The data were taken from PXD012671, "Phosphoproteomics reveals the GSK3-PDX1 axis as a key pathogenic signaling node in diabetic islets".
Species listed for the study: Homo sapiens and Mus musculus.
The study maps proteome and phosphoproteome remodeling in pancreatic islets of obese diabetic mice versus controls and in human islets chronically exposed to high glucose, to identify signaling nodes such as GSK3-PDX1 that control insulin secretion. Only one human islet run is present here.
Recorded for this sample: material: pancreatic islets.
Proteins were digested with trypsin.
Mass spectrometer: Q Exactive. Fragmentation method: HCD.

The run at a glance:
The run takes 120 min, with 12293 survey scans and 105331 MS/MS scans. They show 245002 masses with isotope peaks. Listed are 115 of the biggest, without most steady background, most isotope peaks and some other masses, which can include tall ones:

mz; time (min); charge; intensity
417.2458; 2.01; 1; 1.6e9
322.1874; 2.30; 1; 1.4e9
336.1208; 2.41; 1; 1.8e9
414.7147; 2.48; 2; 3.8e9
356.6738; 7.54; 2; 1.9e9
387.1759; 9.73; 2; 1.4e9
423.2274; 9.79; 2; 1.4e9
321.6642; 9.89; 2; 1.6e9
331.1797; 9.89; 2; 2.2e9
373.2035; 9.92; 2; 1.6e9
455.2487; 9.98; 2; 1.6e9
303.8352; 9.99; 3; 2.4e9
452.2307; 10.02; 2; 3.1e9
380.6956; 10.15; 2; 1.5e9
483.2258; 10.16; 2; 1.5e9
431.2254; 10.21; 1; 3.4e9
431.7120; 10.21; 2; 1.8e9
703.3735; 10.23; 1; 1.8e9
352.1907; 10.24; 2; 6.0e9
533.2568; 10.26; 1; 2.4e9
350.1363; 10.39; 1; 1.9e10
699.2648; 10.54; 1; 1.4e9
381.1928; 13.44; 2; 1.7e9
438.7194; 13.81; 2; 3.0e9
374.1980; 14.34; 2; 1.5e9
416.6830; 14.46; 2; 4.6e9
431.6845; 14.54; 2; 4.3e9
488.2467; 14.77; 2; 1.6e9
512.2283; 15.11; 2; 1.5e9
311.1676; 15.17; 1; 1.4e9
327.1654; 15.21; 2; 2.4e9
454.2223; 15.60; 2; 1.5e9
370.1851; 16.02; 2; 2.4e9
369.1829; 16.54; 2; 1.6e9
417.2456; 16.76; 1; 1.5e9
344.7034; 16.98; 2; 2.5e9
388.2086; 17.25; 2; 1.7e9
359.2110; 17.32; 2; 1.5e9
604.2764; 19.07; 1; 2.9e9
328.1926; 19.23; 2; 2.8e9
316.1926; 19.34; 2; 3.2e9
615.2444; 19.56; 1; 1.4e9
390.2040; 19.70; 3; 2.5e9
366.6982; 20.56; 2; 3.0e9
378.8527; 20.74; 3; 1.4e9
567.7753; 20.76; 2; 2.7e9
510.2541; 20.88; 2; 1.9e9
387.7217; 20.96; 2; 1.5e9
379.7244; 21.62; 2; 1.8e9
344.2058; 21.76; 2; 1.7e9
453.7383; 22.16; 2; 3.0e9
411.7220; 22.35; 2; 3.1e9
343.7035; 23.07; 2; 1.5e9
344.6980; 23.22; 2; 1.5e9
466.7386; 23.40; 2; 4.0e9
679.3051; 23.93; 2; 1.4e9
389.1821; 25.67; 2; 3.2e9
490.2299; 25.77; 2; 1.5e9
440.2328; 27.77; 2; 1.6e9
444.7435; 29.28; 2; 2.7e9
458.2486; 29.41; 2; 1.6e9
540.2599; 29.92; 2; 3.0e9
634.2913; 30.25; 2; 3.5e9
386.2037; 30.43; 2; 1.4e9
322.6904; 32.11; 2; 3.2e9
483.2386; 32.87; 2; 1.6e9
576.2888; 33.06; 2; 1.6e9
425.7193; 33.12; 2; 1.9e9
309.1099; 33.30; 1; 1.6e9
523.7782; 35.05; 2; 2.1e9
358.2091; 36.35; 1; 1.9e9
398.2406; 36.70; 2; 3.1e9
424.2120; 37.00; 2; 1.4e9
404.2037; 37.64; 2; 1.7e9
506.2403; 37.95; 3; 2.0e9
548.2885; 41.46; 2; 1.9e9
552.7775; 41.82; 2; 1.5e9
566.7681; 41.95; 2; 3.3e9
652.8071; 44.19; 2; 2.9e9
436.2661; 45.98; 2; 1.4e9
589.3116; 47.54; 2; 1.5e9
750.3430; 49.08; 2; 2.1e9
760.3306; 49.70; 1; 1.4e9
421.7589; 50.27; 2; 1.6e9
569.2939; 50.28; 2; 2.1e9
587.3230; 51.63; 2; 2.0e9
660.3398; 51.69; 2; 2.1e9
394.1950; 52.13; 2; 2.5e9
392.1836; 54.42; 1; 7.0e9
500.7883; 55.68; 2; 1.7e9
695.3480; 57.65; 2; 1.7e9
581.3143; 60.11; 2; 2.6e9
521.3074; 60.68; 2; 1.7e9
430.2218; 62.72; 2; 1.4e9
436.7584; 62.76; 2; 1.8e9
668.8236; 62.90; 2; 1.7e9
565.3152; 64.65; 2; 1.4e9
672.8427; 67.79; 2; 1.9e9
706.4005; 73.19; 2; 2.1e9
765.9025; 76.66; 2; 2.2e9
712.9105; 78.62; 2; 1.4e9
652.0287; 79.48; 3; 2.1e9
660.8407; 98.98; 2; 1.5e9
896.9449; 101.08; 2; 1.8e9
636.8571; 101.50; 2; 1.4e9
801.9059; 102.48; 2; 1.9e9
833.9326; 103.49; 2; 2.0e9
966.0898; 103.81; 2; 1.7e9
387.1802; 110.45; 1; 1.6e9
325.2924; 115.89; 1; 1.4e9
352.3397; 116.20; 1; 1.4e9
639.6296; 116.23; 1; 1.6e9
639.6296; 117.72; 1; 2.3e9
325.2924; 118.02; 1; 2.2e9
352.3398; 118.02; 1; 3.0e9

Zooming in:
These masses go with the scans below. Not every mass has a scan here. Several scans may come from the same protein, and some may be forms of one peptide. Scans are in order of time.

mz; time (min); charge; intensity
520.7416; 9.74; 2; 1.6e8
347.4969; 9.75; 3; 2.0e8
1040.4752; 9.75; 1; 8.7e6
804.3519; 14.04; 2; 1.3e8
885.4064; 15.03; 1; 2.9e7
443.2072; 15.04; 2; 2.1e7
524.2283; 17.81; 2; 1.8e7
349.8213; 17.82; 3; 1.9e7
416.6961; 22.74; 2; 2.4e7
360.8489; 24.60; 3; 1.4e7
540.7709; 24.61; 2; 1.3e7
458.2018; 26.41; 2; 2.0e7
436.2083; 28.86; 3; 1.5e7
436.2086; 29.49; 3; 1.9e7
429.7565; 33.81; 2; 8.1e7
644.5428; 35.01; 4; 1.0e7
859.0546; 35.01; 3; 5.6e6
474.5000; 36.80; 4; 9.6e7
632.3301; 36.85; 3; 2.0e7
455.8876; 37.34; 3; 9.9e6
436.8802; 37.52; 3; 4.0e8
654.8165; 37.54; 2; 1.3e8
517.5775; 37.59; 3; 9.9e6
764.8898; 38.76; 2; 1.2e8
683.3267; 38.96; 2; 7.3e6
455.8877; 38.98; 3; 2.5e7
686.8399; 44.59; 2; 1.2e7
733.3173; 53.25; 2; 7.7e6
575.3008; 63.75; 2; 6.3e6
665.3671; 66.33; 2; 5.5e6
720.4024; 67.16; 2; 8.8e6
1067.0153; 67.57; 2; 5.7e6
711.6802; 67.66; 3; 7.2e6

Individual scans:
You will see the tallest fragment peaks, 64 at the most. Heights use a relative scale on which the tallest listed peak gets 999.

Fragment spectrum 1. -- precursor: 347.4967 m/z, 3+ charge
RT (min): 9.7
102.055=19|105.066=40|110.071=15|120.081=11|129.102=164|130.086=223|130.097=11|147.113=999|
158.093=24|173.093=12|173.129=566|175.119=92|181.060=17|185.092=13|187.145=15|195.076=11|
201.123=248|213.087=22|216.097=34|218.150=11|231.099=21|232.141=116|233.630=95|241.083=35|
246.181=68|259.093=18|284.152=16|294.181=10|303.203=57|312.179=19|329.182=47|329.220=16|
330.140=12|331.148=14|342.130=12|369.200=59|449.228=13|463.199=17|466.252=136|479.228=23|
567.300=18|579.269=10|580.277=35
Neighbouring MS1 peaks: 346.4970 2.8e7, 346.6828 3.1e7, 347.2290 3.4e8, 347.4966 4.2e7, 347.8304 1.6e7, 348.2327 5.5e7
ID: SQEETPGHR (prob. 0.99)
Peak labels:
175.119 → y1
312.179 → y2
369.200 → y3
466.252 → y4
233.630 → y4^2+
567.300 → y5
284.152 → y5^2+
216.097 → b2
158.093 → y1-17
449.228 → y4-17
102.055 → E immonium
110.071 → H immonium

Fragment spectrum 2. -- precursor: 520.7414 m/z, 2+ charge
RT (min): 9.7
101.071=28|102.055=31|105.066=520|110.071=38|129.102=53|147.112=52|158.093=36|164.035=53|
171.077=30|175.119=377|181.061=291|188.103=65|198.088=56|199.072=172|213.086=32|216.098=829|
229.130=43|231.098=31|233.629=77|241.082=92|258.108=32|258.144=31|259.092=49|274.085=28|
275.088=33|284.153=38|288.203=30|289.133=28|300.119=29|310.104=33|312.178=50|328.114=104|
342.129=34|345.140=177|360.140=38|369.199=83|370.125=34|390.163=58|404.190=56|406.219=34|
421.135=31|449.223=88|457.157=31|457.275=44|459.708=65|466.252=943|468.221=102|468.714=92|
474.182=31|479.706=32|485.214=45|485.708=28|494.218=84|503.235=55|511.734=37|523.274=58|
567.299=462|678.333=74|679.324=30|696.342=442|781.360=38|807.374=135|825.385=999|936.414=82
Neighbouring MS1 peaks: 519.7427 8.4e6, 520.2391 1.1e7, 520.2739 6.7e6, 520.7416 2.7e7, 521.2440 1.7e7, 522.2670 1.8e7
The same neutral mass as scan 1, at another charge and at about the same time. Shared peaks include scan 1's b2, y1, y2, y3, y4, y4^2+, y5 and y5^2+.
ID: SQEETPGHR (prob. 0.99)
Peak labels:
175.119 → y1
312.178 → y2
369.199 → y3
466.252 → y4
233.629 → y4^2+
567.299 → y5
284.153 → y5^2+
696.342 → y6
825.385 → y7
216.098 → b2
345.140 → b3
474.182 → b4
158.093 → y1-17
449.223 → y4-17
678.333 → y6-18
807.374 → y7-18
404.190 → y7-18^2+
936.414 → y8-17
468.221 → y8-18^2+
468.714 → y8-17^2+
198.088 → b2-18
199.072 → b2-17
328.114 → b3-17
457.157 → b4-17
188.103 → a2
511.734 → precursor-18^2+
213.086 → int. ET-18
231.098 → int. ET
241.082 → int. EE-18
258.108 → int. QE
259.092 → int. EE
342.129 → int. EET-18
360.140 → int. EET
101.071 → Q immonium
102.055 → E immonium
110.071 → H immonium

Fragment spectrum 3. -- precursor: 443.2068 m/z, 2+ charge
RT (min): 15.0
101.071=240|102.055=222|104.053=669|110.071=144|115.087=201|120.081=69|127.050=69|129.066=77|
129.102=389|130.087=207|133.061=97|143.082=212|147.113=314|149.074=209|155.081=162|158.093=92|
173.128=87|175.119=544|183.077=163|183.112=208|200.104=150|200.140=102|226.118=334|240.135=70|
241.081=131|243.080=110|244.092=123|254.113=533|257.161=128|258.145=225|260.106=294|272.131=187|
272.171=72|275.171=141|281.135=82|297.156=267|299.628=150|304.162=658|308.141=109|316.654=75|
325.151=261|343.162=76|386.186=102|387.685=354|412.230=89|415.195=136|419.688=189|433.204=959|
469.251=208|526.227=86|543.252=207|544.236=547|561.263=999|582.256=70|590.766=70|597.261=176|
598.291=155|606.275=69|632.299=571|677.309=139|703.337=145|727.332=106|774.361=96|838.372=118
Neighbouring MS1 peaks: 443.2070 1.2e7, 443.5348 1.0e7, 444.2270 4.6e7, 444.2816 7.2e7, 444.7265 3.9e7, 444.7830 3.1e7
ID: (pyro)-QAAAQEER (prob. 0.99)
Peak labels:
175.119 → y1
304.162 → y2
433.204 → y3
561.263 → y4
281.135 → y4^2+
632.299 → y5
316.654 → y5^2+
703.337 → y6
183.077 → b2
254.113 → b3
325.151 → b4
582.256 → b6
158.093 → y1-17
415.195 → y3-18
543.252 → y4-18
544.236 → y4-17
272.131 → y4-18^2+
308.141 → y5-17^2+
155.081 → a2
226.118 → a3
297.156 → a4
115.087 → int. AA-28
143.082 → int. AA
200.104 → int. AQ
101.071 → Q immonium
102.055 → E immonium

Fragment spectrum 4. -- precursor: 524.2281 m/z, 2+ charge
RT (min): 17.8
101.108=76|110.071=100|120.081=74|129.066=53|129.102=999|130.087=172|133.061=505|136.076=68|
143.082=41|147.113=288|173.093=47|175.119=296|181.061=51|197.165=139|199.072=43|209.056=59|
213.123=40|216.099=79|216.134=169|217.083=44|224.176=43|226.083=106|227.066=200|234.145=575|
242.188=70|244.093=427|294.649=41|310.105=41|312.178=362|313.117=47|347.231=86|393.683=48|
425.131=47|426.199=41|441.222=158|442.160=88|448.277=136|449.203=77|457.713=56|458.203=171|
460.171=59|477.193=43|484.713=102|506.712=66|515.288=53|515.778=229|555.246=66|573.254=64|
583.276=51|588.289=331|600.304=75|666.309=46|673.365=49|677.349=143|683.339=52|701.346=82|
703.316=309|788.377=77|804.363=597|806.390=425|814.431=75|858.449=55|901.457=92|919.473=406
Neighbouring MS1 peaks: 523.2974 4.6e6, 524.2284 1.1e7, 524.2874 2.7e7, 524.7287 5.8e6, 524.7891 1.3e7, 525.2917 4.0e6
ID: DQTDFEHR (prob. 0.99)
Peak labels:
175.119 → y1
312.178 → y2
441.222 → y3
588.289 → y4
294.649 → y4^2+
703.316 → y5
804.363 → y6
244.093 → b2
460.171 → b4
393.683 → y6-18^2+
457.713 → y7-18^2+
458.203 → y7-17^2+
226.083 → b2-18
227.066 → b2-17
442.160 → b4-18
216.099 → a2
110.071 → H immonium
120.081 → F immonium

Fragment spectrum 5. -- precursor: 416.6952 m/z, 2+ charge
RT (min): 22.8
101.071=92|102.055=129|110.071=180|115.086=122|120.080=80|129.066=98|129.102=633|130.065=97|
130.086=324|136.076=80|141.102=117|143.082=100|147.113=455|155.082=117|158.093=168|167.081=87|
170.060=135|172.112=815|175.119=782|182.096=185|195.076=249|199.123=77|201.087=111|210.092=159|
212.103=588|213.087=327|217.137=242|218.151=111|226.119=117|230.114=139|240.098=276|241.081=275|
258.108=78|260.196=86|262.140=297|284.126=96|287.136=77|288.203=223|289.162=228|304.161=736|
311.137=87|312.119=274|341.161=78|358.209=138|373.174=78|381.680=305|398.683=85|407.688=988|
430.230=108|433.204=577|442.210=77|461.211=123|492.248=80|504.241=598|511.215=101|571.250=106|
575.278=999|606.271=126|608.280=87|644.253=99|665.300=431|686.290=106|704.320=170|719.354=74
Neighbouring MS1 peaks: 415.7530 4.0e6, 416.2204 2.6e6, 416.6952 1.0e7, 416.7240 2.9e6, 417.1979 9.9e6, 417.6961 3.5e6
ID: QEAAEER (prob. 0.99)
Peak labels:
175.119 → y1
304.161 → y2
433.204 → y3
504.241 → y4
575.278 → y5
704.320 → y6
258.108 → b2
158.093 → y1-17
287.136 → y2-17
240.098 → b2-18
241.081 → b2-17
311.137 → b3-18
312.119 → b3-17
511.215 → b5-18
101.071 → a1
230.114 → a2
407.688 → precursor-18^2+
115.086 → int. AA-28
143.082 → int. AA
201.087 → int. EA
102.055 → E immonium

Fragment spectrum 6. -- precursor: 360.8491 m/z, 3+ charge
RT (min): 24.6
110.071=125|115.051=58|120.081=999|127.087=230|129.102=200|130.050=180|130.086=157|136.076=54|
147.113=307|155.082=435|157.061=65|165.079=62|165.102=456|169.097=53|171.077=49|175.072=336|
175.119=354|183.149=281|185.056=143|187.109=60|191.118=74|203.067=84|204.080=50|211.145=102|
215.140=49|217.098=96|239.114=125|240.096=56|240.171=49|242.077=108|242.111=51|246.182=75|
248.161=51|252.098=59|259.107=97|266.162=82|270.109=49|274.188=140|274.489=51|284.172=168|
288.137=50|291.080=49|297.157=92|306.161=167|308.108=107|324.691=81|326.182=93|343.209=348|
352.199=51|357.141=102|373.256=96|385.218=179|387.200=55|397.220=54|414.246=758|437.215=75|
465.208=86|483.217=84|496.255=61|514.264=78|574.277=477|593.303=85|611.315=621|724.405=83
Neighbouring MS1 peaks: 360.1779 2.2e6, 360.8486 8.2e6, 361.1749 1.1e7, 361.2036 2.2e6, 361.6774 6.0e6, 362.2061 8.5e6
ID: DSGPLPETHK (prob. 0.99)
Peak labels:
147.113 → y1
284.172 → y2
385.218 → y3
514.264 → y4
611.315 → y5
306.161 → y5^2+
724.405 → y6
274.489 → y7^3+
203.067 → b2
357.141 → b4
129.102 → y1-18
130.086 → y1-17
266.162 → y2-18
496.255 → y4-18
593.303 → y5-18
297.157 → y5-18^2+
185.056 → b2-18
242.077 → b3-18
175.072 → a2
465.208 → int. PETH
110.071 → H immonium

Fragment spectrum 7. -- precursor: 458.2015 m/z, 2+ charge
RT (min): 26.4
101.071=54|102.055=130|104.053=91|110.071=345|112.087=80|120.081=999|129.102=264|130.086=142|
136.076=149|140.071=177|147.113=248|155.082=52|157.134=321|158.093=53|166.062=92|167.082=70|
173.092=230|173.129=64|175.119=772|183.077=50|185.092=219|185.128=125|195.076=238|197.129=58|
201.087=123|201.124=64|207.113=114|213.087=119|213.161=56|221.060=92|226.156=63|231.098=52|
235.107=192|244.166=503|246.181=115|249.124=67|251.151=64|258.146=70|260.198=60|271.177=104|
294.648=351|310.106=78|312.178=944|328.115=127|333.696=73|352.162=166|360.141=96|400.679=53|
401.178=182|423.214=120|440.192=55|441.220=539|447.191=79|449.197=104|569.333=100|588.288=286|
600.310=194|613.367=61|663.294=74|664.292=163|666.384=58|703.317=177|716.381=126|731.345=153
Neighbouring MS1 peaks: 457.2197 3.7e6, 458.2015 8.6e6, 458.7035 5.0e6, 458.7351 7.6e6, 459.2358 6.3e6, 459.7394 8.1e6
Relative to scan 4, this peptide measures about 132.05 Da lighter. The peaks in common include that scan's y1, y2, y3, y4, y4^2+ and y5. Moved by the same mass: scan 4's b4 to 328.115 (b3 here).
ID: (pyro)-QTDFEHR (prob. 0.99)
Peak labels:
175.119 → y1
312.178 → y2
441.220 → y3
588.288 → y4
294.648 → y4^2+
703.317 → y5
352.162 → y5^2+
213.087 → b2
328.115 → b3
158.093 → y1-17
423.214 → y3-18
195.076 → b2-18
310.106 → b3-18
185.092 → a2
449.197 → precursor-18^2+
101.071 → Q immonium
102.055 → E immonium
110.071 → H immonium
112.087 → R-17 immonium
120.081 → F immonium

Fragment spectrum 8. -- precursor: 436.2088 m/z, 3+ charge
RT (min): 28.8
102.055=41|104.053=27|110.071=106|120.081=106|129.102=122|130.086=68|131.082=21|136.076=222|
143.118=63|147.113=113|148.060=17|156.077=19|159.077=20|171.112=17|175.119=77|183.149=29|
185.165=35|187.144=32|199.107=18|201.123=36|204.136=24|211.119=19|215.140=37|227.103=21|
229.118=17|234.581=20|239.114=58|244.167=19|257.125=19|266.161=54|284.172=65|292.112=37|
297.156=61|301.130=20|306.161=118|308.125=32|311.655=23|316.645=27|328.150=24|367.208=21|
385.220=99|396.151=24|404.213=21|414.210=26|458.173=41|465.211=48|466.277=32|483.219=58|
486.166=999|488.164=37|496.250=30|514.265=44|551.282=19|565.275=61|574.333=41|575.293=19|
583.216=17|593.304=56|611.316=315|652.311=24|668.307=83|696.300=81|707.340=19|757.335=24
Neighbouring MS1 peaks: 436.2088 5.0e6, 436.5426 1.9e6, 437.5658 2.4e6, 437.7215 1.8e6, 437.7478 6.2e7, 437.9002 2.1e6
ID: M(ox)PD(-h2o)SGPLPETHK (prob. 0.50); else M(ox)PDS(-h2o)GPLPETHK (prob. 0.15); else MPD(-h2o)SGP(ox)LPETHK (prob. 0.10); else MP(ox)D(-h2o)SGPLPETHK (prob. 0.10)
Peak labels for the first candidate:
147.113 → y1
284.172 → y2
385.220 → y3
514.265 → y4
611.316 → y5
306.161 → y5^2+
486.166 → b5
583.216 → b6
696.300 → b7
129.102 → y1-18
130.086 → y1-17
266.161 → y2-18
367.208 → y3-18
496.250 → y4-18
593.304 → y5-18
297.156 → y5-18^2+
458.173 → a5
668.307 → a7
199.107 → int. PE-28
211.119 → int. TH-28
227.103 → int. PE
239.114 → int. TH
328.150 → int. PET
465.211 → int. PETH
102.055 → E immonium
104.053 → M immonium
110.071 → H immonium

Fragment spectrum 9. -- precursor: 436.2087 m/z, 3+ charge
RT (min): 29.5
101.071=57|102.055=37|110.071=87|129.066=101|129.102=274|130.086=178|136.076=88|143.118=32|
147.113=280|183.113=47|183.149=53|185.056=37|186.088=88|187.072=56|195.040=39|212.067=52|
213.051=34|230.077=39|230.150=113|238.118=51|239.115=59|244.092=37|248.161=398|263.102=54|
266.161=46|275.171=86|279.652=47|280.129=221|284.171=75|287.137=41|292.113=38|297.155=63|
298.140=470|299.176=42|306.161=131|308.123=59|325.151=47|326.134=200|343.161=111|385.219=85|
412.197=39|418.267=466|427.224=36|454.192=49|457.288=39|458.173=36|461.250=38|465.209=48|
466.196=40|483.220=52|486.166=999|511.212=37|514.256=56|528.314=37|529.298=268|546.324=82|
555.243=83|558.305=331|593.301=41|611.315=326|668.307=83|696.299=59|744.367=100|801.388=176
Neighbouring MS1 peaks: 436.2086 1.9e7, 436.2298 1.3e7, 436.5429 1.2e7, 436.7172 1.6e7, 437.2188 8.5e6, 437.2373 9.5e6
ID: M(ox)PD(-h2o)SGPLPETHK (prob. 0.45); else MPD(-h2o)SGP(ox)LPETHK (prob. 0.15); else MP(ox)D(-h2o)SGPLPETHK (prob. 0.15); else M(ox)PDS(-h2o)GPLPETHK (prob. 0.10)
Peak labels for the first candidate:
147.113 → y1
284.171 → y2
385.219 → y3
514.256 → y4
611.315 → y5
306.161 → y5^2+
486.166 → b5
696.299 → b7
129.102 → y1-18
130.086 → y1-17
266.161 → y2-18
593.301 → y5-18
297.155 → y5-18^2+
458.173 → a5
668.307 → a7
465.209 → int. PETH
102.055 → E immonium
110.071 → H immonium

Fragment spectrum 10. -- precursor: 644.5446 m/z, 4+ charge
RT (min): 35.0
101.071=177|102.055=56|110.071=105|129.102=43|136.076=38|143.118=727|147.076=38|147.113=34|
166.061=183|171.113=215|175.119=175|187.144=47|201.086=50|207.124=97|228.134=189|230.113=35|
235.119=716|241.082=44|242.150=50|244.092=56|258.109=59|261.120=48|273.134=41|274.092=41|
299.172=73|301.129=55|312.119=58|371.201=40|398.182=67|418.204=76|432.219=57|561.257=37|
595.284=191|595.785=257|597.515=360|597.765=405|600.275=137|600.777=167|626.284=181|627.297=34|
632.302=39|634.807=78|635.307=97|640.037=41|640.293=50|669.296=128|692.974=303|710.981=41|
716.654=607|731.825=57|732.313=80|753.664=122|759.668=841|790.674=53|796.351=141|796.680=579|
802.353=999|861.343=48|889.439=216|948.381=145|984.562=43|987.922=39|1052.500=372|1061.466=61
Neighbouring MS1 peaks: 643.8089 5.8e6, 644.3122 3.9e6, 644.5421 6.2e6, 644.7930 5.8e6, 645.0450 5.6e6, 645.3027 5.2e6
ID: GLQEAAEERESAREEEEAEQER (prob. 0.99)
Peak labels:
175.119 → y1
432.219 → y3
632.302 → y5
731.825 → y12^2+
796.351 → y13^2+
626.284 → y15^3+
669.296 → y16^3+
692.974 → y17^3+
716.654 → y18^3+
759.668 → y19^3+
802.353 → y20^3+
171.113 → b2
299.172 → b3
600.777 → b11^2+
627.297 → b12-18^2+
143.118 → a2
640.037 → precursor-18^4+
640.293 → precursor-17^4+
201.086 → int. EA
230.113 → int. QE-28
242.150 → int. LQ
258.109 → int. QE
101.071 → Q immonium
102.055 → E immonium

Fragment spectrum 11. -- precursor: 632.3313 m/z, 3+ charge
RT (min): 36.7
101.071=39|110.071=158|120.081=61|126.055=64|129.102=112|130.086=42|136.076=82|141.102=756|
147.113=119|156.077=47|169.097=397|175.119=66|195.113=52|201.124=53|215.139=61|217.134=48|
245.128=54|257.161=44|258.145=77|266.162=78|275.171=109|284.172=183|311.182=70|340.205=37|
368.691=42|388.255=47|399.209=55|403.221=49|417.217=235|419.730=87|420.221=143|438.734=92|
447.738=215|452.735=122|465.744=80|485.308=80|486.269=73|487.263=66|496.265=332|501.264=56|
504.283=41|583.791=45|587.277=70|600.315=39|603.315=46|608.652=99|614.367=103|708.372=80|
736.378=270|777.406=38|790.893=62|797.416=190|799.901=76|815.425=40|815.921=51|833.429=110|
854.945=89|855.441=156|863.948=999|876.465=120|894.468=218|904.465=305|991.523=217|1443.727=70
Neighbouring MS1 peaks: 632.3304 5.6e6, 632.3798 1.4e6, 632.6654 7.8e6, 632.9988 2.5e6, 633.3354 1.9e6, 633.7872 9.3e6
ID: APPGRPEAQPPPLSSEHK (prob. 0.85); else APPGRPEQAPPPLSSEHK (prob. 0.05)
Peak labels for the first candidate:
147.113 → y1
284.172 → y2
587.277 → y5
797.416 → y7
399.209 → y7^2+
894.468 → y8
447.738 → y8^2+
991.523 → y9
496.265 → y9^2+
815.425 → y15^2+
863.948 → y16^2+
608.652 → y17^3+
169.097 → b2
904.465 → b9
452.735 → b9^2+
501.264 → b10^2+
129.102 → y1-18
130.086 → y1-17
266.162 → y2-18
876.465 → y8-18
438.734 → y8-18^2+
487.263 → y9-18^2+
854.945 → y16-18^2+
855.441 → y16-17^2+
141.102 → a2
195.113 → int. PP
201.124 → int. LS
311.182 → int. PGR
101.071 → Q immonium
110.071 → H immonium
815.921 → y15^2+ 13C

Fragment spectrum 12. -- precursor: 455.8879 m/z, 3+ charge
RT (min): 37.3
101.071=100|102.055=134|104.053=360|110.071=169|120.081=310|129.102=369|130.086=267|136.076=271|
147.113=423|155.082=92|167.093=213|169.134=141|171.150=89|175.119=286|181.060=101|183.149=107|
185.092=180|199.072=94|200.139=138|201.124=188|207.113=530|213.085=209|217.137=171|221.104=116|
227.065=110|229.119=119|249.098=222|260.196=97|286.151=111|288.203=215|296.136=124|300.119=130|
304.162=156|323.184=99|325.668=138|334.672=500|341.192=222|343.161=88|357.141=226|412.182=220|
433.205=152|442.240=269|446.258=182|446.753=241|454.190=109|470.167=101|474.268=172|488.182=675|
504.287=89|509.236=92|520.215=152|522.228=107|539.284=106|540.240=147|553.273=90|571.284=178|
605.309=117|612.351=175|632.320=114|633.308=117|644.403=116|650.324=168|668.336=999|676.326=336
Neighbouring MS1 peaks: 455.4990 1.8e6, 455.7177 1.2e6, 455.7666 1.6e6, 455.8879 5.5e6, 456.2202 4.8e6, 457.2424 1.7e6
ID: MPDSGPLPETH(cam)K (prob. 0.90)
Peak labels:
147.113 → y1
341.192 → y2
442.240 → y3
571.284 → y4
668.336 → y5
334.672 → y5^2+
488.182 → b5
129.102 → y1-18
130.086 → y1-17
323.184 → y2-18
553.273 → y4-18
650.324 → y5-18
325.668 → y5-18^2+
470.167 → b5-18
300.119 → int. PDS
357.141 → int. PDSG
454.190 → int. PDSGP
522.228 → int. PETH(cam)
102.055 → E immonium
104.053 → M immonium
110.071 → H immonium

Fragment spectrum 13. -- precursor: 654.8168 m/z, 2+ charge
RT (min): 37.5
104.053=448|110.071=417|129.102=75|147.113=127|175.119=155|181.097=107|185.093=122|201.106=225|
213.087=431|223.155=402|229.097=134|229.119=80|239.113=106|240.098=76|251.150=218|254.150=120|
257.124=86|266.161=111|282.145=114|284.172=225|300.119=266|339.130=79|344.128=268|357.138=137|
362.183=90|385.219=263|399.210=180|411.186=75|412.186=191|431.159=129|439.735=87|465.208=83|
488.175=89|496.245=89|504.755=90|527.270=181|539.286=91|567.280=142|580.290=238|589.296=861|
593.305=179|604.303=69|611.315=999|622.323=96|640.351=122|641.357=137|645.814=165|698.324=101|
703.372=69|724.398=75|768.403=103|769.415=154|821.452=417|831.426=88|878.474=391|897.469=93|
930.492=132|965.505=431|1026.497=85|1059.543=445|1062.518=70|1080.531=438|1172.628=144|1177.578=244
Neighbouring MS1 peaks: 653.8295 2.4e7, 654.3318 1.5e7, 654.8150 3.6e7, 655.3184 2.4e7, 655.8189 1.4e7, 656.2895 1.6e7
Relative to scan 12, the neutral mass is about 57.02 Da lighter. Recurring here: that scan's y1. Shifted by that mass: that scan's b5 to 431.159 (b4 here), y2 to 284.172, y3 to 385.219, y5 to 611.315.
ID: MPDSGPLPETHK (prob. 0.99)
Peak labels:
147.113 → y1
284.172 → y2
385.219 → y3
611.315 → y5
724.398 → y6
821.452 → y7
878.474 → y8
965.505 → y9
1080.531 → y10
1177.578 → y11
589.296 → y11^2+
229.097 → b2
344.128 → b3
431.159 → b4
698.324 → b7
129.102 → y1-18
266.161 → y2-18
593.305 → y5-18
1062.518 → y10-18
580.290 → y11-18^2+
201.106 → a2
645.814 → precursor-18^2+
185.093 → int. PD-28
213.087 → int. PD
239.113 → int. TH
300.119 → int. PDS
357.138 → int. PDSG
465.208 → int. PETH
567.280 → int. PDSGPL
104.053 → M immonium
110.071 → H immonium
Probably co-isolated: HIEVQVAQETR, charge 2, m/z 655.35; its peaks: y1 175.119, b2 251.150, y5 604.303, y6 703.372, y7 831.426, y9 1059.543, y10 1172.628

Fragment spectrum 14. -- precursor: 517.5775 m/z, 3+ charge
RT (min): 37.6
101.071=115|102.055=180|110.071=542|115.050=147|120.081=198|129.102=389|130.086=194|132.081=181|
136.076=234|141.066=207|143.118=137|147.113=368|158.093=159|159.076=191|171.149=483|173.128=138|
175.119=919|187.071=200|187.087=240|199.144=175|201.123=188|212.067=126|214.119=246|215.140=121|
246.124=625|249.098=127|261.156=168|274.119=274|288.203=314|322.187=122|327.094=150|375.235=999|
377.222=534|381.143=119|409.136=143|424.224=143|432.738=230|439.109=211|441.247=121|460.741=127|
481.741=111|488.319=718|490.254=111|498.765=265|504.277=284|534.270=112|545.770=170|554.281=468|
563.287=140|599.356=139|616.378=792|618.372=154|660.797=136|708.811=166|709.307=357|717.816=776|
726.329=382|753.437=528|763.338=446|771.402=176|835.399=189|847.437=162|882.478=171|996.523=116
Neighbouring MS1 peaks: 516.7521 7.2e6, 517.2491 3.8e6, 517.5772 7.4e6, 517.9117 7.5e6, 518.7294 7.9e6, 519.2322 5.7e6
ID: VD(-h2o)NDENEHQLSLR (prob. 0.40); else VDND(-h2o)ENEHQLSLR (prob. 0.40); else VDNDE(-h2o)NEHQLSLR (prob. 0.05)
Peak labels for the first candidate:
175.119 → y1
288.203 → y2
375.235 → y3
488.319 → y4
616.378 → y5
753.437 → y6
377.222 → y6^2+
882.478 → y7
996.523 → y8
498.765 → y8^2+
563.287 → y9^2+
726.329 → y12^2+
158.093 → y1-17
599.356 → y5-17
432.738 → y7-18^2+
490.254 → y8-17^2+
554.281 → y9-18^2+
717.816 → y12-17^2+
409.136 → b4-17
173.128 → int. LS-28
201.123 → int. LS
212.067 → int. D(-h2o)N
327.094 → int. D(-h2o)ND
101.071 → Q immonium
102.055 → E immonium
110.071 → H immonium

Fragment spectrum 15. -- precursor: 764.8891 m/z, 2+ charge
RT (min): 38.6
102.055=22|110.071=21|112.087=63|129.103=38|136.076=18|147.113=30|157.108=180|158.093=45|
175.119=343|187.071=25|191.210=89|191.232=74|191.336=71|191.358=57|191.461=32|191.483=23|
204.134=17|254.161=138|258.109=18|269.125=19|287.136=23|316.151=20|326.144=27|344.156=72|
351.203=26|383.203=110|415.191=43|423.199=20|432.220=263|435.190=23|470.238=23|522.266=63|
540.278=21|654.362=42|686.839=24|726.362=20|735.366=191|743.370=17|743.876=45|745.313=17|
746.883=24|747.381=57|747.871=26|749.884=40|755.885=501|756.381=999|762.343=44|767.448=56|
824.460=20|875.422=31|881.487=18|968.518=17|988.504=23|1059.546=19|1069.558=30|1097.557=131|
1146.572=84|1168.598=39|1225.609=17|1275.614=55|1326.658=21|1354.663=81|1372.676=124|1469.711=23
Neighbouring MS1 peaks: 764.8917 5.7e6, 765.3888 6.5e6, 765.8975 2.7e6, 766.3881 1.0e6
ID: RPESALLGGSEAGER (prob. 0.99)
Peak labels:
175.119 → y1
432.220 → y4
762.343 → y8
875.422 → y9
988.504 → y10
1059.546 → y11
1146.572 → y12
1275.614 → y13
1372.676 → y14
686.839 → y14^2+
254.161 → b2
383.203 → b3
470.238 → b4
654.362 → b6
767.448 → b7
824.460 → b8
881.487 → b9
968.518 → b10
1097.557 → b11
1168.598 → b12
1225.609 → b13
1354.663 → b14
157.108 → y1-18
158.093 → y1-17
287.136 → y2-17
344.156 → y3-17
415.191 → y4-17
745.313 → y8-17
540.278 → b11-18^2+
1069.558 → a11
1326.658 → a14
755.885 → precursor-18^2+
756.381 → precursor-17^2+
187.071 → int. GE
258.109 → int. EAG
102.055 → E immonium
112.087 → R-17 immonium

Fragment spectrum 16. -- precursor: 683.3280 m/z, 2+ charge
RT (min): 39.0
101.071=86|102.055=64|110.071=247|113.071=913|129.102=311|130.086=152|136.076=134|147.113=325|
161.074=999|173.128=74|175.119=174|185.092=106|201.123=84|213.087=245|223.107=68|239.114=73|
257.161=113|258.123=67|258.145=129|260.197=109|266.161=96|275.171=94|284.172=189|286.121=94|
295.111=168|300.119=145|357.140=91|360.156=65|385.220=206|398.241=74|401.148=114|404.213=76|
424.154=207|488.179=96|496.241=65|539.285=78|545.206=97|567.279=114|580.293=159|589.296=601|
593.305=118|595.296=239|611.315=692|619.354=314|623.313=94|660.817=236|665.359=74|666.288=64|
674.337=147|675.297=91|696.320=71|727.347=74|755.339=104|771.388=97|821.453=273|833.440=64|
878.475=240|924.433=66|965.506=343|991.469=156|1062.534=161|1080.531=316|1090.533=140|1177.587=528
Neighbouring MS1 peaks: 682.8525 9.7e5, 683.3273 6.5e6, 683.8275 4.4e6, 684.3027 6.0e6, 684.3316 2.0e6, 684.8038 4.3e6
Relative to scan 13, the neutral mass is about 57.02 Da heavier. Recurring here: scan 13's y3, y5, y7, y8, y9, y10, y11 and y11^2+. Shifted by that mass: scan 13's b2 to 286.121, b3 to 401.148, b4 to 488.179, b7 to 755.339.
ID: (cam)-MPDSGPLPETHK (prob. 0.85)
Peak labels:
147.113 → y1
284.172 → y2
385.220 → y3
611.315 → y5
821.453 → y7
878.475 → y8
965.506 → y9
1080.531 → y10
1177.587 → y11
589.296 → y11^2+
286.121 → b2
401.148 → b3
488.179 → b4
545.206 → b5
755.339 → b7
129.102 → y1-18
130.086 → y1-17
266.161 → y2-18
593.305 → y5-18
580.293 → y11-18^2+
161.074 → a1
727.347 → a7
185.092 → int. PD-28
213.087 → int. PD
239.114 → int. TH
300.119 → int. PDS
357.140 → int. PDSG
567.279 → int. PDSGPL
102.055 → E immonium
110.071 → H immonium

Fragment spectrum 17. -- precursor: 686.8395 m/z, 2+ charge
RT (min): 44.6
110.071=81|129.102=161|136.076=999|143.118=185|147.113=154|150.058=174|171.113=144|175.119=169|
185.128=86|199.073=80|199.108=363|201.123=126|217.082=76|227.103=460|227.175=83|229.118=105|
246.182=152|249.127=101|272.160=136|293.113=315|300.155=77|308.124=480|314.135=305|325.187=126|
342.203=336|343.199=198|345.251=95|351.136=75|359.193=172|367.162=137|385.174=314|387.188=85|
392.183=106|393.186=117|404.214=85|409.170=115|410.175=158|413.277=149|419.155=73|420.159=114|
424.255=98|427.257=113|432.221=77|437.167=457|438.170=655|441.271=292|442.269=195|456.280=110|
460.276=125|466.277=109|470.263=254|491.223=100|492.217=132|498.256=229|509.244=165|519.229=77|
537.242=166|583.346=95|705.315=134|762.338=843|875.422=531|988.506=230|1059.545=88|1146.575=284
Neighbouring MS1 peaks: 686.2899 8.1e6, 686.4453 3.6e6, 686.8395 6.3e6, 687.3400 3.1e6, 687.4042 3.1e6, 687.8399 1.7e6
Compared with scan 15, this peptide measures about 156.10 Da lighter. The peaks in common include that scan's y1, y4, y8, y9, y10, y11 and y12. Shifted by that mass: that scan's b3 to 227.103 (b2 here), b4 to 314.135 (b3 here), b6 to 498.256 (b5 here).
ID: PESALLGGSEAGER (prob. 0.99)
Peak labels:
175.119 → y1
432.221 → y4
705.315 → y7
762.338 → y8
875.422 → y9
988.506 → y10
1059.545 → y11
1146.575 → y12
227.103 → b2
314.135 → b3
385.174 → b4
498.256 → b5
367.162 → b4-18
199.108 → a2
470.263 → a5
272.160 → int. SAL

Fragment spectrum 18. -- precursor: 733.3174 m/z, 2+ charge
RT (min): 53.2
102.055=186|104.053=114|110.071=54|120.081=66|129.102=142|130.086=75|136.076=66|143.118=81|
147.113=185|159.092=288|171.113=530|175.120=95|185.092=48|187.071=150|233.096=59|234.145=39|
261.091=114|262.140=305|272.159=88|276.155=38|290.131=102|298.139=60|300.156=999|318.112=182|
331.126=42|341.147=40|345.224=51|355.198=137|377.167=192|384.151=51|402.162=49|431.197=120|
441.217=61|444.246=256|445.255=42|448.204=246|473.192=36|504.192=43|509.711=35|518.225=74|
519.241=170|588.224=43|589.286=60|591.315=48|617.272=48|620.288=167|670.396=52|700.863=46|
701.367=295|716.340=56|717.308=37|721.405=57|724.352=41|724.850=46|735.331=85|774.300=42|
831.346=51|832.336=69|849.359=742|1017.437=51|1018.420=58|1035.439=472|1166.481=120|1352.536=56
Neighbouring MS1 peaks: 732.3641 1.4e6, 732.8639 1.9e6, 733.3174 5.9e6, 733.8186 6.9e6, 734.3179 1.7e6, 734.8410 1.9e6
ID: TGGEGSLDEEAEGSK (prob. 0.75)
Peak labels:
147.113 → y1
234.145 → y2
620.288 → y6
402.162 → b5
717.308 → b8
129.102 → y1-18
130.086 → y1-17
384.151 → b5-18
102.055 → E immonium

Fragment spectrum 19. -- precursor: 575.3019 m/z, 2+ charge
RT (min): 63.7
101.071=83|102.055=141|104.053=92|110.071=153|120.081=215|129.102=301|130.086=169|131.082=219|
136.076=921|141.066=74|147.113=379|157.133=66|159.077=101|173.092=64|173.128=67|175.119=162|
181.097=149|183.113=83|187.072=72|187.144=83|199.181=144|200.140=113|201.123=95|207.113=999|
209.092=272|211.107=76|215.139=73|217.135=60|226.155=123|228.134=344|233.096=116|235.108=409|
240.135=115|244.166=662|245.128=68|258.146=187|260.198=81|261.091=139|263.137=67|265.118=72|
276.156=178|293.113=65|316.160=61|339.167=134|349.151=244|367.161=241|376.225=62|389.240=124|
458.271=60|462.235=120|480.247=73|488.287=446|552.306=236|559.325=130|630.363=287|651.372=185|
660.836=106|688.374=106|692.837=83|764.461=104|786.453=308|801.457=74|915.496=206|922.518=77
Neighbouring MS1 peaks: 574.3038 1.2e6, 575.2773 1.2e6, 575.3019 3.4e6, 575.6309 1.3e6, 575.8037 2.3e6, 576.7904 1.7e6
ID: AYQ(deam)GVAAPFPK (prob. 0.99)
Peak labels:
147.113 → y1
244.166 → y2
488.287 → y4
559.325 → y5
630.363 → y6
786.453 → y8
915.496 → y9
235.108 → b2
129.102 → y1-18
130.086 → y1-17
226.155 → y2-18
207.113 → a2
159.077 → int. Q(deam)G-28
187.072 → int. Q(deam)G
217.135 → int. PF-28
228.134 → int. GVA
240.135 → int. AAP
245.128 → int. PF
265.118 → int. YQ(deam)-28
293.113 → int. YQ(deam)
120.081 → F immonium
136.076 → Y immonium

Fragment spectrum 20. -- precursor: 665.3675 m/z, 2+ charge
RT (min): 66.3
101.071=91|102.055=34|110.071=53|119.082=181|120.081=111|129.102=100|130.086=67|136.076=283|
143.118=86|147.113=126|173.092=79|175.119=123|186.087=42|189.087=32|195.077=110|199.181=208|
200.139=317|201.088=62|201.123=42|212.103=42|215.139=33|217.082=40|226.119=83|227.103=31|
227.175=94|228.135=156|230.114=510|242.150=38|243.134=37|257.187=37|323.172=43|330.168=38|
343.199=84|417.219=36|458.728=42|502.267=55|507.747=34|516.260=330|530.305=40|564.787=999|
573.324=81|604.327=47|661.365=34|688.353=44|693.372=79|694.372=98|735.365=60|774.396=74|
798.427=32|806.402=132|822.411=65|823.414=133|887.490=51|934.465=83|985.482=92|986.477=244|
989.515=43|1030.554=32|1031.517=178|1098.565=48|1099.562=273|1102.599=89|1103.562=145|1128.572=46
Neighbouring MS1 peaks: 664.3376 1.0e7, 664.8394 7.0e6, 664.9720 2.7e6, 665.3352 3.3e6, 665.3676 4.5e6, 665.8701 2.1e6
ID: LLSELSNPEISK (prob. 0.90)
Peak labels:
147.113 → y1
573.324 → y5
774.396 → y7
887.490 → y8
1103.562 → y10
227.175 → b2
129.102 → y1-18
130.086 → y1-17
199.181 → a2
102.055 → E immonium
Probably co-isolated: TQLYEYLQNR, charge 2, m/z 664.34; its peaks: y1 175.119, b2 230.114, b3 343.199, y3 417.219, y4 530.305, y5 693.372, y6 822.411

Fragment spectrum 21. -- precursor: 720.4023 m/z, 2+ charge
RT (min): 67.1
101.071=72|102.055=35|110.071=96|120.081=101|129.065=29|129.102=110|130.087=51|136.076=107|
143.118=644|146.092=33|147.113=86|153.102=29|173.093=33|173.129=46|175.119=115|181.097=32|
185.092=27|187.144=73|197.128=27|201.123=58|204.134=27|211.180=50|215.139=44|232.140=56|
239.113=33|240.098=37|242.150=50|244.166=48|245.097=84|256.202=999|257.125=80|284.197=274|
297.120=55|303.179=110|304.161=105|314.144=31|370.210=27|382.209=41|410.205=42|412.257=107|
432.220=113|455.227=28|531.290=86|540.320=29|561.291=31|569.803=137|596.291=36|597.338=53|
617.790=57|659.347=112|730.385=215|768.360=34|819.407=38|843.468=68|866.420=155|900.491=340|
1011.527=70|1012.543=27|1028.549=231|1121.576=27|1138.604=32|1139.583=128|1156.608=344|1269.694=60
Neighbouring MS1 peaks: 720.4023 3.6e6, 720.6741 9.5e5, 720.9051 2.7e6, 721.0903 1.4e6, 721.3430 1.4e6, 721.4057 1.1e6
ID: (cam)-LLQQGLAQVEAGR (prob. 0.85)
Peak labels:
175.119 → y1
232.140 → y2
303.179 → y3
432.220 → y4
531.290 → y5
659.347 → y6
730.385 → y7
843.468 → y8
900.491 → y9
1028.549 → y10
1156.608 → y11
1269.694 → y12
284.197 → b2
412.257 → b3
540.320 → b4
597.338 → b5
1011.527 → y10-17
1138.604 → y11-18
1139.583 → y11-17
569.803 → y11-18^2+
143.118 → a1
256.202 → a2
129.065 → int. AG
242.150 → int. LQ
257.125 → int. QQ
314.144 → int. QQG
370.210 → int. LQQ
101.071 → Q immonium
102.055 → E immonium

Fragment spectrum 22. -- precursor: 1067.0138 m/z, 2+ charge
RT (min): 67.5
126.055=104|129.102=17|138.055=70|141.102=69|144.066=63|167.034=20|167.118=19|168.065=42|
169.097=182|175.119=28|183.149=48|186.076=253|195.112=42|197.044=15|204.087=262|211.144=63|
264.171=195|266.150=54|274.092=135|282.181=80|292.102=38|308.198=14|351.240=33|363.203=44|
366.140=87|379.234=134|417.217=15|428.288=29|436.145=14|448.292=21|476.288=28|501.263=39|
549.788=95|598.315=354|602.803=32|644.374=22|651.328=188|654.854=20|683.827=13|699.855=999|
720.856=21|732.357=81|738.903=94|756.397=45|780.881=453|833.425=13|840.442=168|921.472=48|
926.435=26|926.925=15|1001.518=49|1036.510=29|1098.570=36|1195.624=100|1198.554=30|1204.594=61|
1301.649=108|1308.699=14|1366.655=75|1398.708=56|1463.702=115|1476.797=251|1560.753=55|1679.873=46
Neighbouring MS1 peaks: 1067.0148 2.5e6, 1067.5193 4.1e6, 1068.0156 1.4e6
ID: APLPPPAPS(O-HexNAc1Hex1NeuAc1)QFQAR (prob. 0.90)
Peak labels:
175.119 → y1
833.425 → y7
417.217 → y7^2+
1001.518 → y9
501.263 → y9^2+
1098.570 → y10
549.788 → y10^2+
1195.624 → y11
598.315 → y11^2+
1308.699 → y12
654.854 → y12^2+
169.097 → b2
282.181 → b3
379.234 → b4
476.288 → b5
644.374 → b7
264.171 → b3-18
141.102 → a2
351.240 → a4
448.292 → a5
138.055 → HexNAc fragment oxonium
144.066 → HexNAc fragment oxonium
168.065 → HexNAc-2H2O oxonium
186.076 → HexNAc-H2O oxonium
204.087 → HexNAc oxonium
274.092 → NeuAc-H2O oxonium
292.102 → NeuAc oxonium
366.140 → HexHexNAc oxonium
738.903 → Y0^2+
840.442 → Y1^2+
1476.797 → Y0
1679.873 → Y1
167.118 → int. PP-28
183.149 → int. PL-28
195.112 → int. PP
211.144 → int. PL
266.150 → int. PPA
308.198 → int. PLP
363.203 → int. PPPA

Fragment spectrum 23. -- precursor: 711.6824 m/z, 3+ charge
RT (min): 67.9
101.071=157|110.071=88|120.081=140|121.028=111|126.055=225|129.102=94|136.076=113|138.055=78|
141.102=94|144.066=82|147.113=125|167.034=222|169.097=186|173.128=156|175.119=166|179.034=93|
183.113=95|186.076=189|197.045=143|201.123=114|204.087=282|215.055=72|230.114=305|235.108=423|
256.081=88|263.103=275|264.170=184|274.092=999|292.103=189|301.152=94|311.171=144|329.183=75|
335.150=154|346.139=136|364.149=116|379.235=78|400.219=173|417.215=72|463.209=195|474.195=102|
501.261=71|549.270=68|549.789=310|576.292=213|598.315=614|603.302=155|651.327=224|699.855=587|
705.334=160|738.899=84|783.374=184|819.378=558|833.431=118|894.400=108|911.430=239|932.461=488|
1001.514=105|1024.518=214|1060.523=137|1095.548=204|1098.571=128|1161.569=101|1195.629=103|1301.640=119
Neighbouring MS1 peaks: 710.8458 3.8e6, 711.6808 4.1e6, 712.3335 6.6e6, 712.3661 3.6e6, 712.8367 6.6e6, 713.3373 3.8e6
ID: APLPPPAPS(O-HexNAc1Hex1NeuAc1)QFQAR (prob. 0.90)
Peak labels:
175.119 → y1
833.431 → y7
417.215 → y7^2+
1001.514 → y9
501.261 → y9^2+
1098.571 → y10
549.789 → y10^2+
1195.629 → y11
598.315 → y11^2+
169.097 → b2
379.235 → b4
264.170 → b3-18
141.102 → a2
138.055 → HexNAc fragment oxonium
144.066 → HexNAc fragment oxonium
186.076 → HexNAc-H2O oxonium
204.087 → HexNAc oxonium
274.092 → NeuAc-H2O oxonium
292.103 → NeuAc oxonium
738.899 → Y0^2+
101.071 → Q immonium
120.081 → F immonium

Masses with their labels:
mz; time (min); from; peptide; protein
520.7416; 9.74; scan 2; SQEETPGHR; VGF
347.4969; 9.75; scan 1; SQEETPGHR; VGF
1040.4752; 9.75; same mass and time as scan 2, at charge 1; SQEETPGHR; VGF
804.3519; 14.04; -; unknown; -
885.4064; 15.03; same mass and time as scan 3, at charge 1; (pyro)-QAAAQEER; VGF
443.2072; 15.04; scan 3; (pyro)-QAAAQEER; VGF
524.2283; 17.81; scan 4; DQTDFEHR; PFKM
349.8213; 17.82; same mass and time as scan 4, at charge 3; DQTDFEHR; PFKM
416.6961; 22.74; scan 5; QEAAEER; VGF (or a close relative)
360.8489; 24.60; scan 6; DSGPLPETHK; VGF
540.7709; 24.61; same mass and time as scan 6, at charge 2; DSGPLPETHK; VGF
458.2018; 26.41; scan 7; (pyro)-QTDFEHR; PFKM (or a close relative)
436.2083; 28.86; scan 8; M(ox)PD(-h2o)SGPLPETHK (site uncertain); VGF
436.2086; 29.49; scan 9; M(ox)PD(-h2o)SGPLPETHK (site uncertain); VGF
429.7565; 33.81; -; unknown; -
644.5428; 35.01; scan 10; GLQEAAEERESAREEEEAEQER; VGF
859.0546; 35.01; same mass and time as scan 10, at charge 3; GLQEAAEERESAREEEEAEQER; VGF
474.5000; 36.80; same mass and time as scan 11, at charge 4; APPGRPEAQPPPLSSEHK; VGF
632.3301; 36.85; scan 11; APPGRPEAQPPPLSSEHK; VGF
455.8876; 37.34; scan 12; MPDSGPLPETH(cam)K; VGF
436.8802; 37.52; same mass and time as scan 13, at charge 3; MPDSGPLPETHK; VGF
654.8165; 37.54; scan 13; MPDSGPLPETHK; VGF
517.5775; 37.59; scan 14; VD(-h2o)NDENEHQLSLR (site uncertain); NPM1
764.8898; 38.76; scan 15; RPESALLGGSEAGER; VGF
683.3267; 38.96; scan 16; (cam)-MPDSGPLPETHK; VGF
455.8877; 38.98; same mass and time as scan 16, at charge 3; (cam)-MPDSGPLPETHK; VGF
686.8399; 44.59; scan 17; PESALLGGSEAGER; VGF
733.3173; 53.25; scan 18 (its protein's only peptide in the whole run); TGGEGSLDEEAEGSK (uncertain); Palm3, if the peptide is right (rests on one peptide)
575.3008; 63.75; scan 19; AYQ(deam)GVAAPFPK; VGF
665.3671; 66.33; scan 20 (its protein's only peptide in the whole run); LLSELSNPEISK; DMXL1 (rests on one peptide)
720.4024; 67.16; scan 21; (cam)-LLQQGLAQVEAGR; VGF
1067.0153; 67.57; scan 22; APLPPPAPS(O-HexNAc1Hex1NeuAc1)QFQAR; VGF
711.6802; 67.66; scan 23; APLPPPAPS(O-HexNAc1Hex1NeuAc1)QFQAR; VGF

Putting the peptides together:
- Scans 1, 2, 3, 5, 6, 8, 9, 10, 11, 12, 13, 15, 16, 17, 19, 21, 22 and 23: 12 peptides of Neurosecretory protein VGF (VGF, O15240). These scans cover residues 23-40, 221-246, 268-278, 281-308, 316-323, 350-371 and 420-428 of its 615 residues. 1 of the peptides could also come from a close relative.
- Scans 4 and 7: 2 peptides of ATP-dependent 6-phosphofructokinase, muscle type (PFKM, P08237). These scans cover residues 728-735 of its 780 residues. 1 of the peptides could also come from a close relative.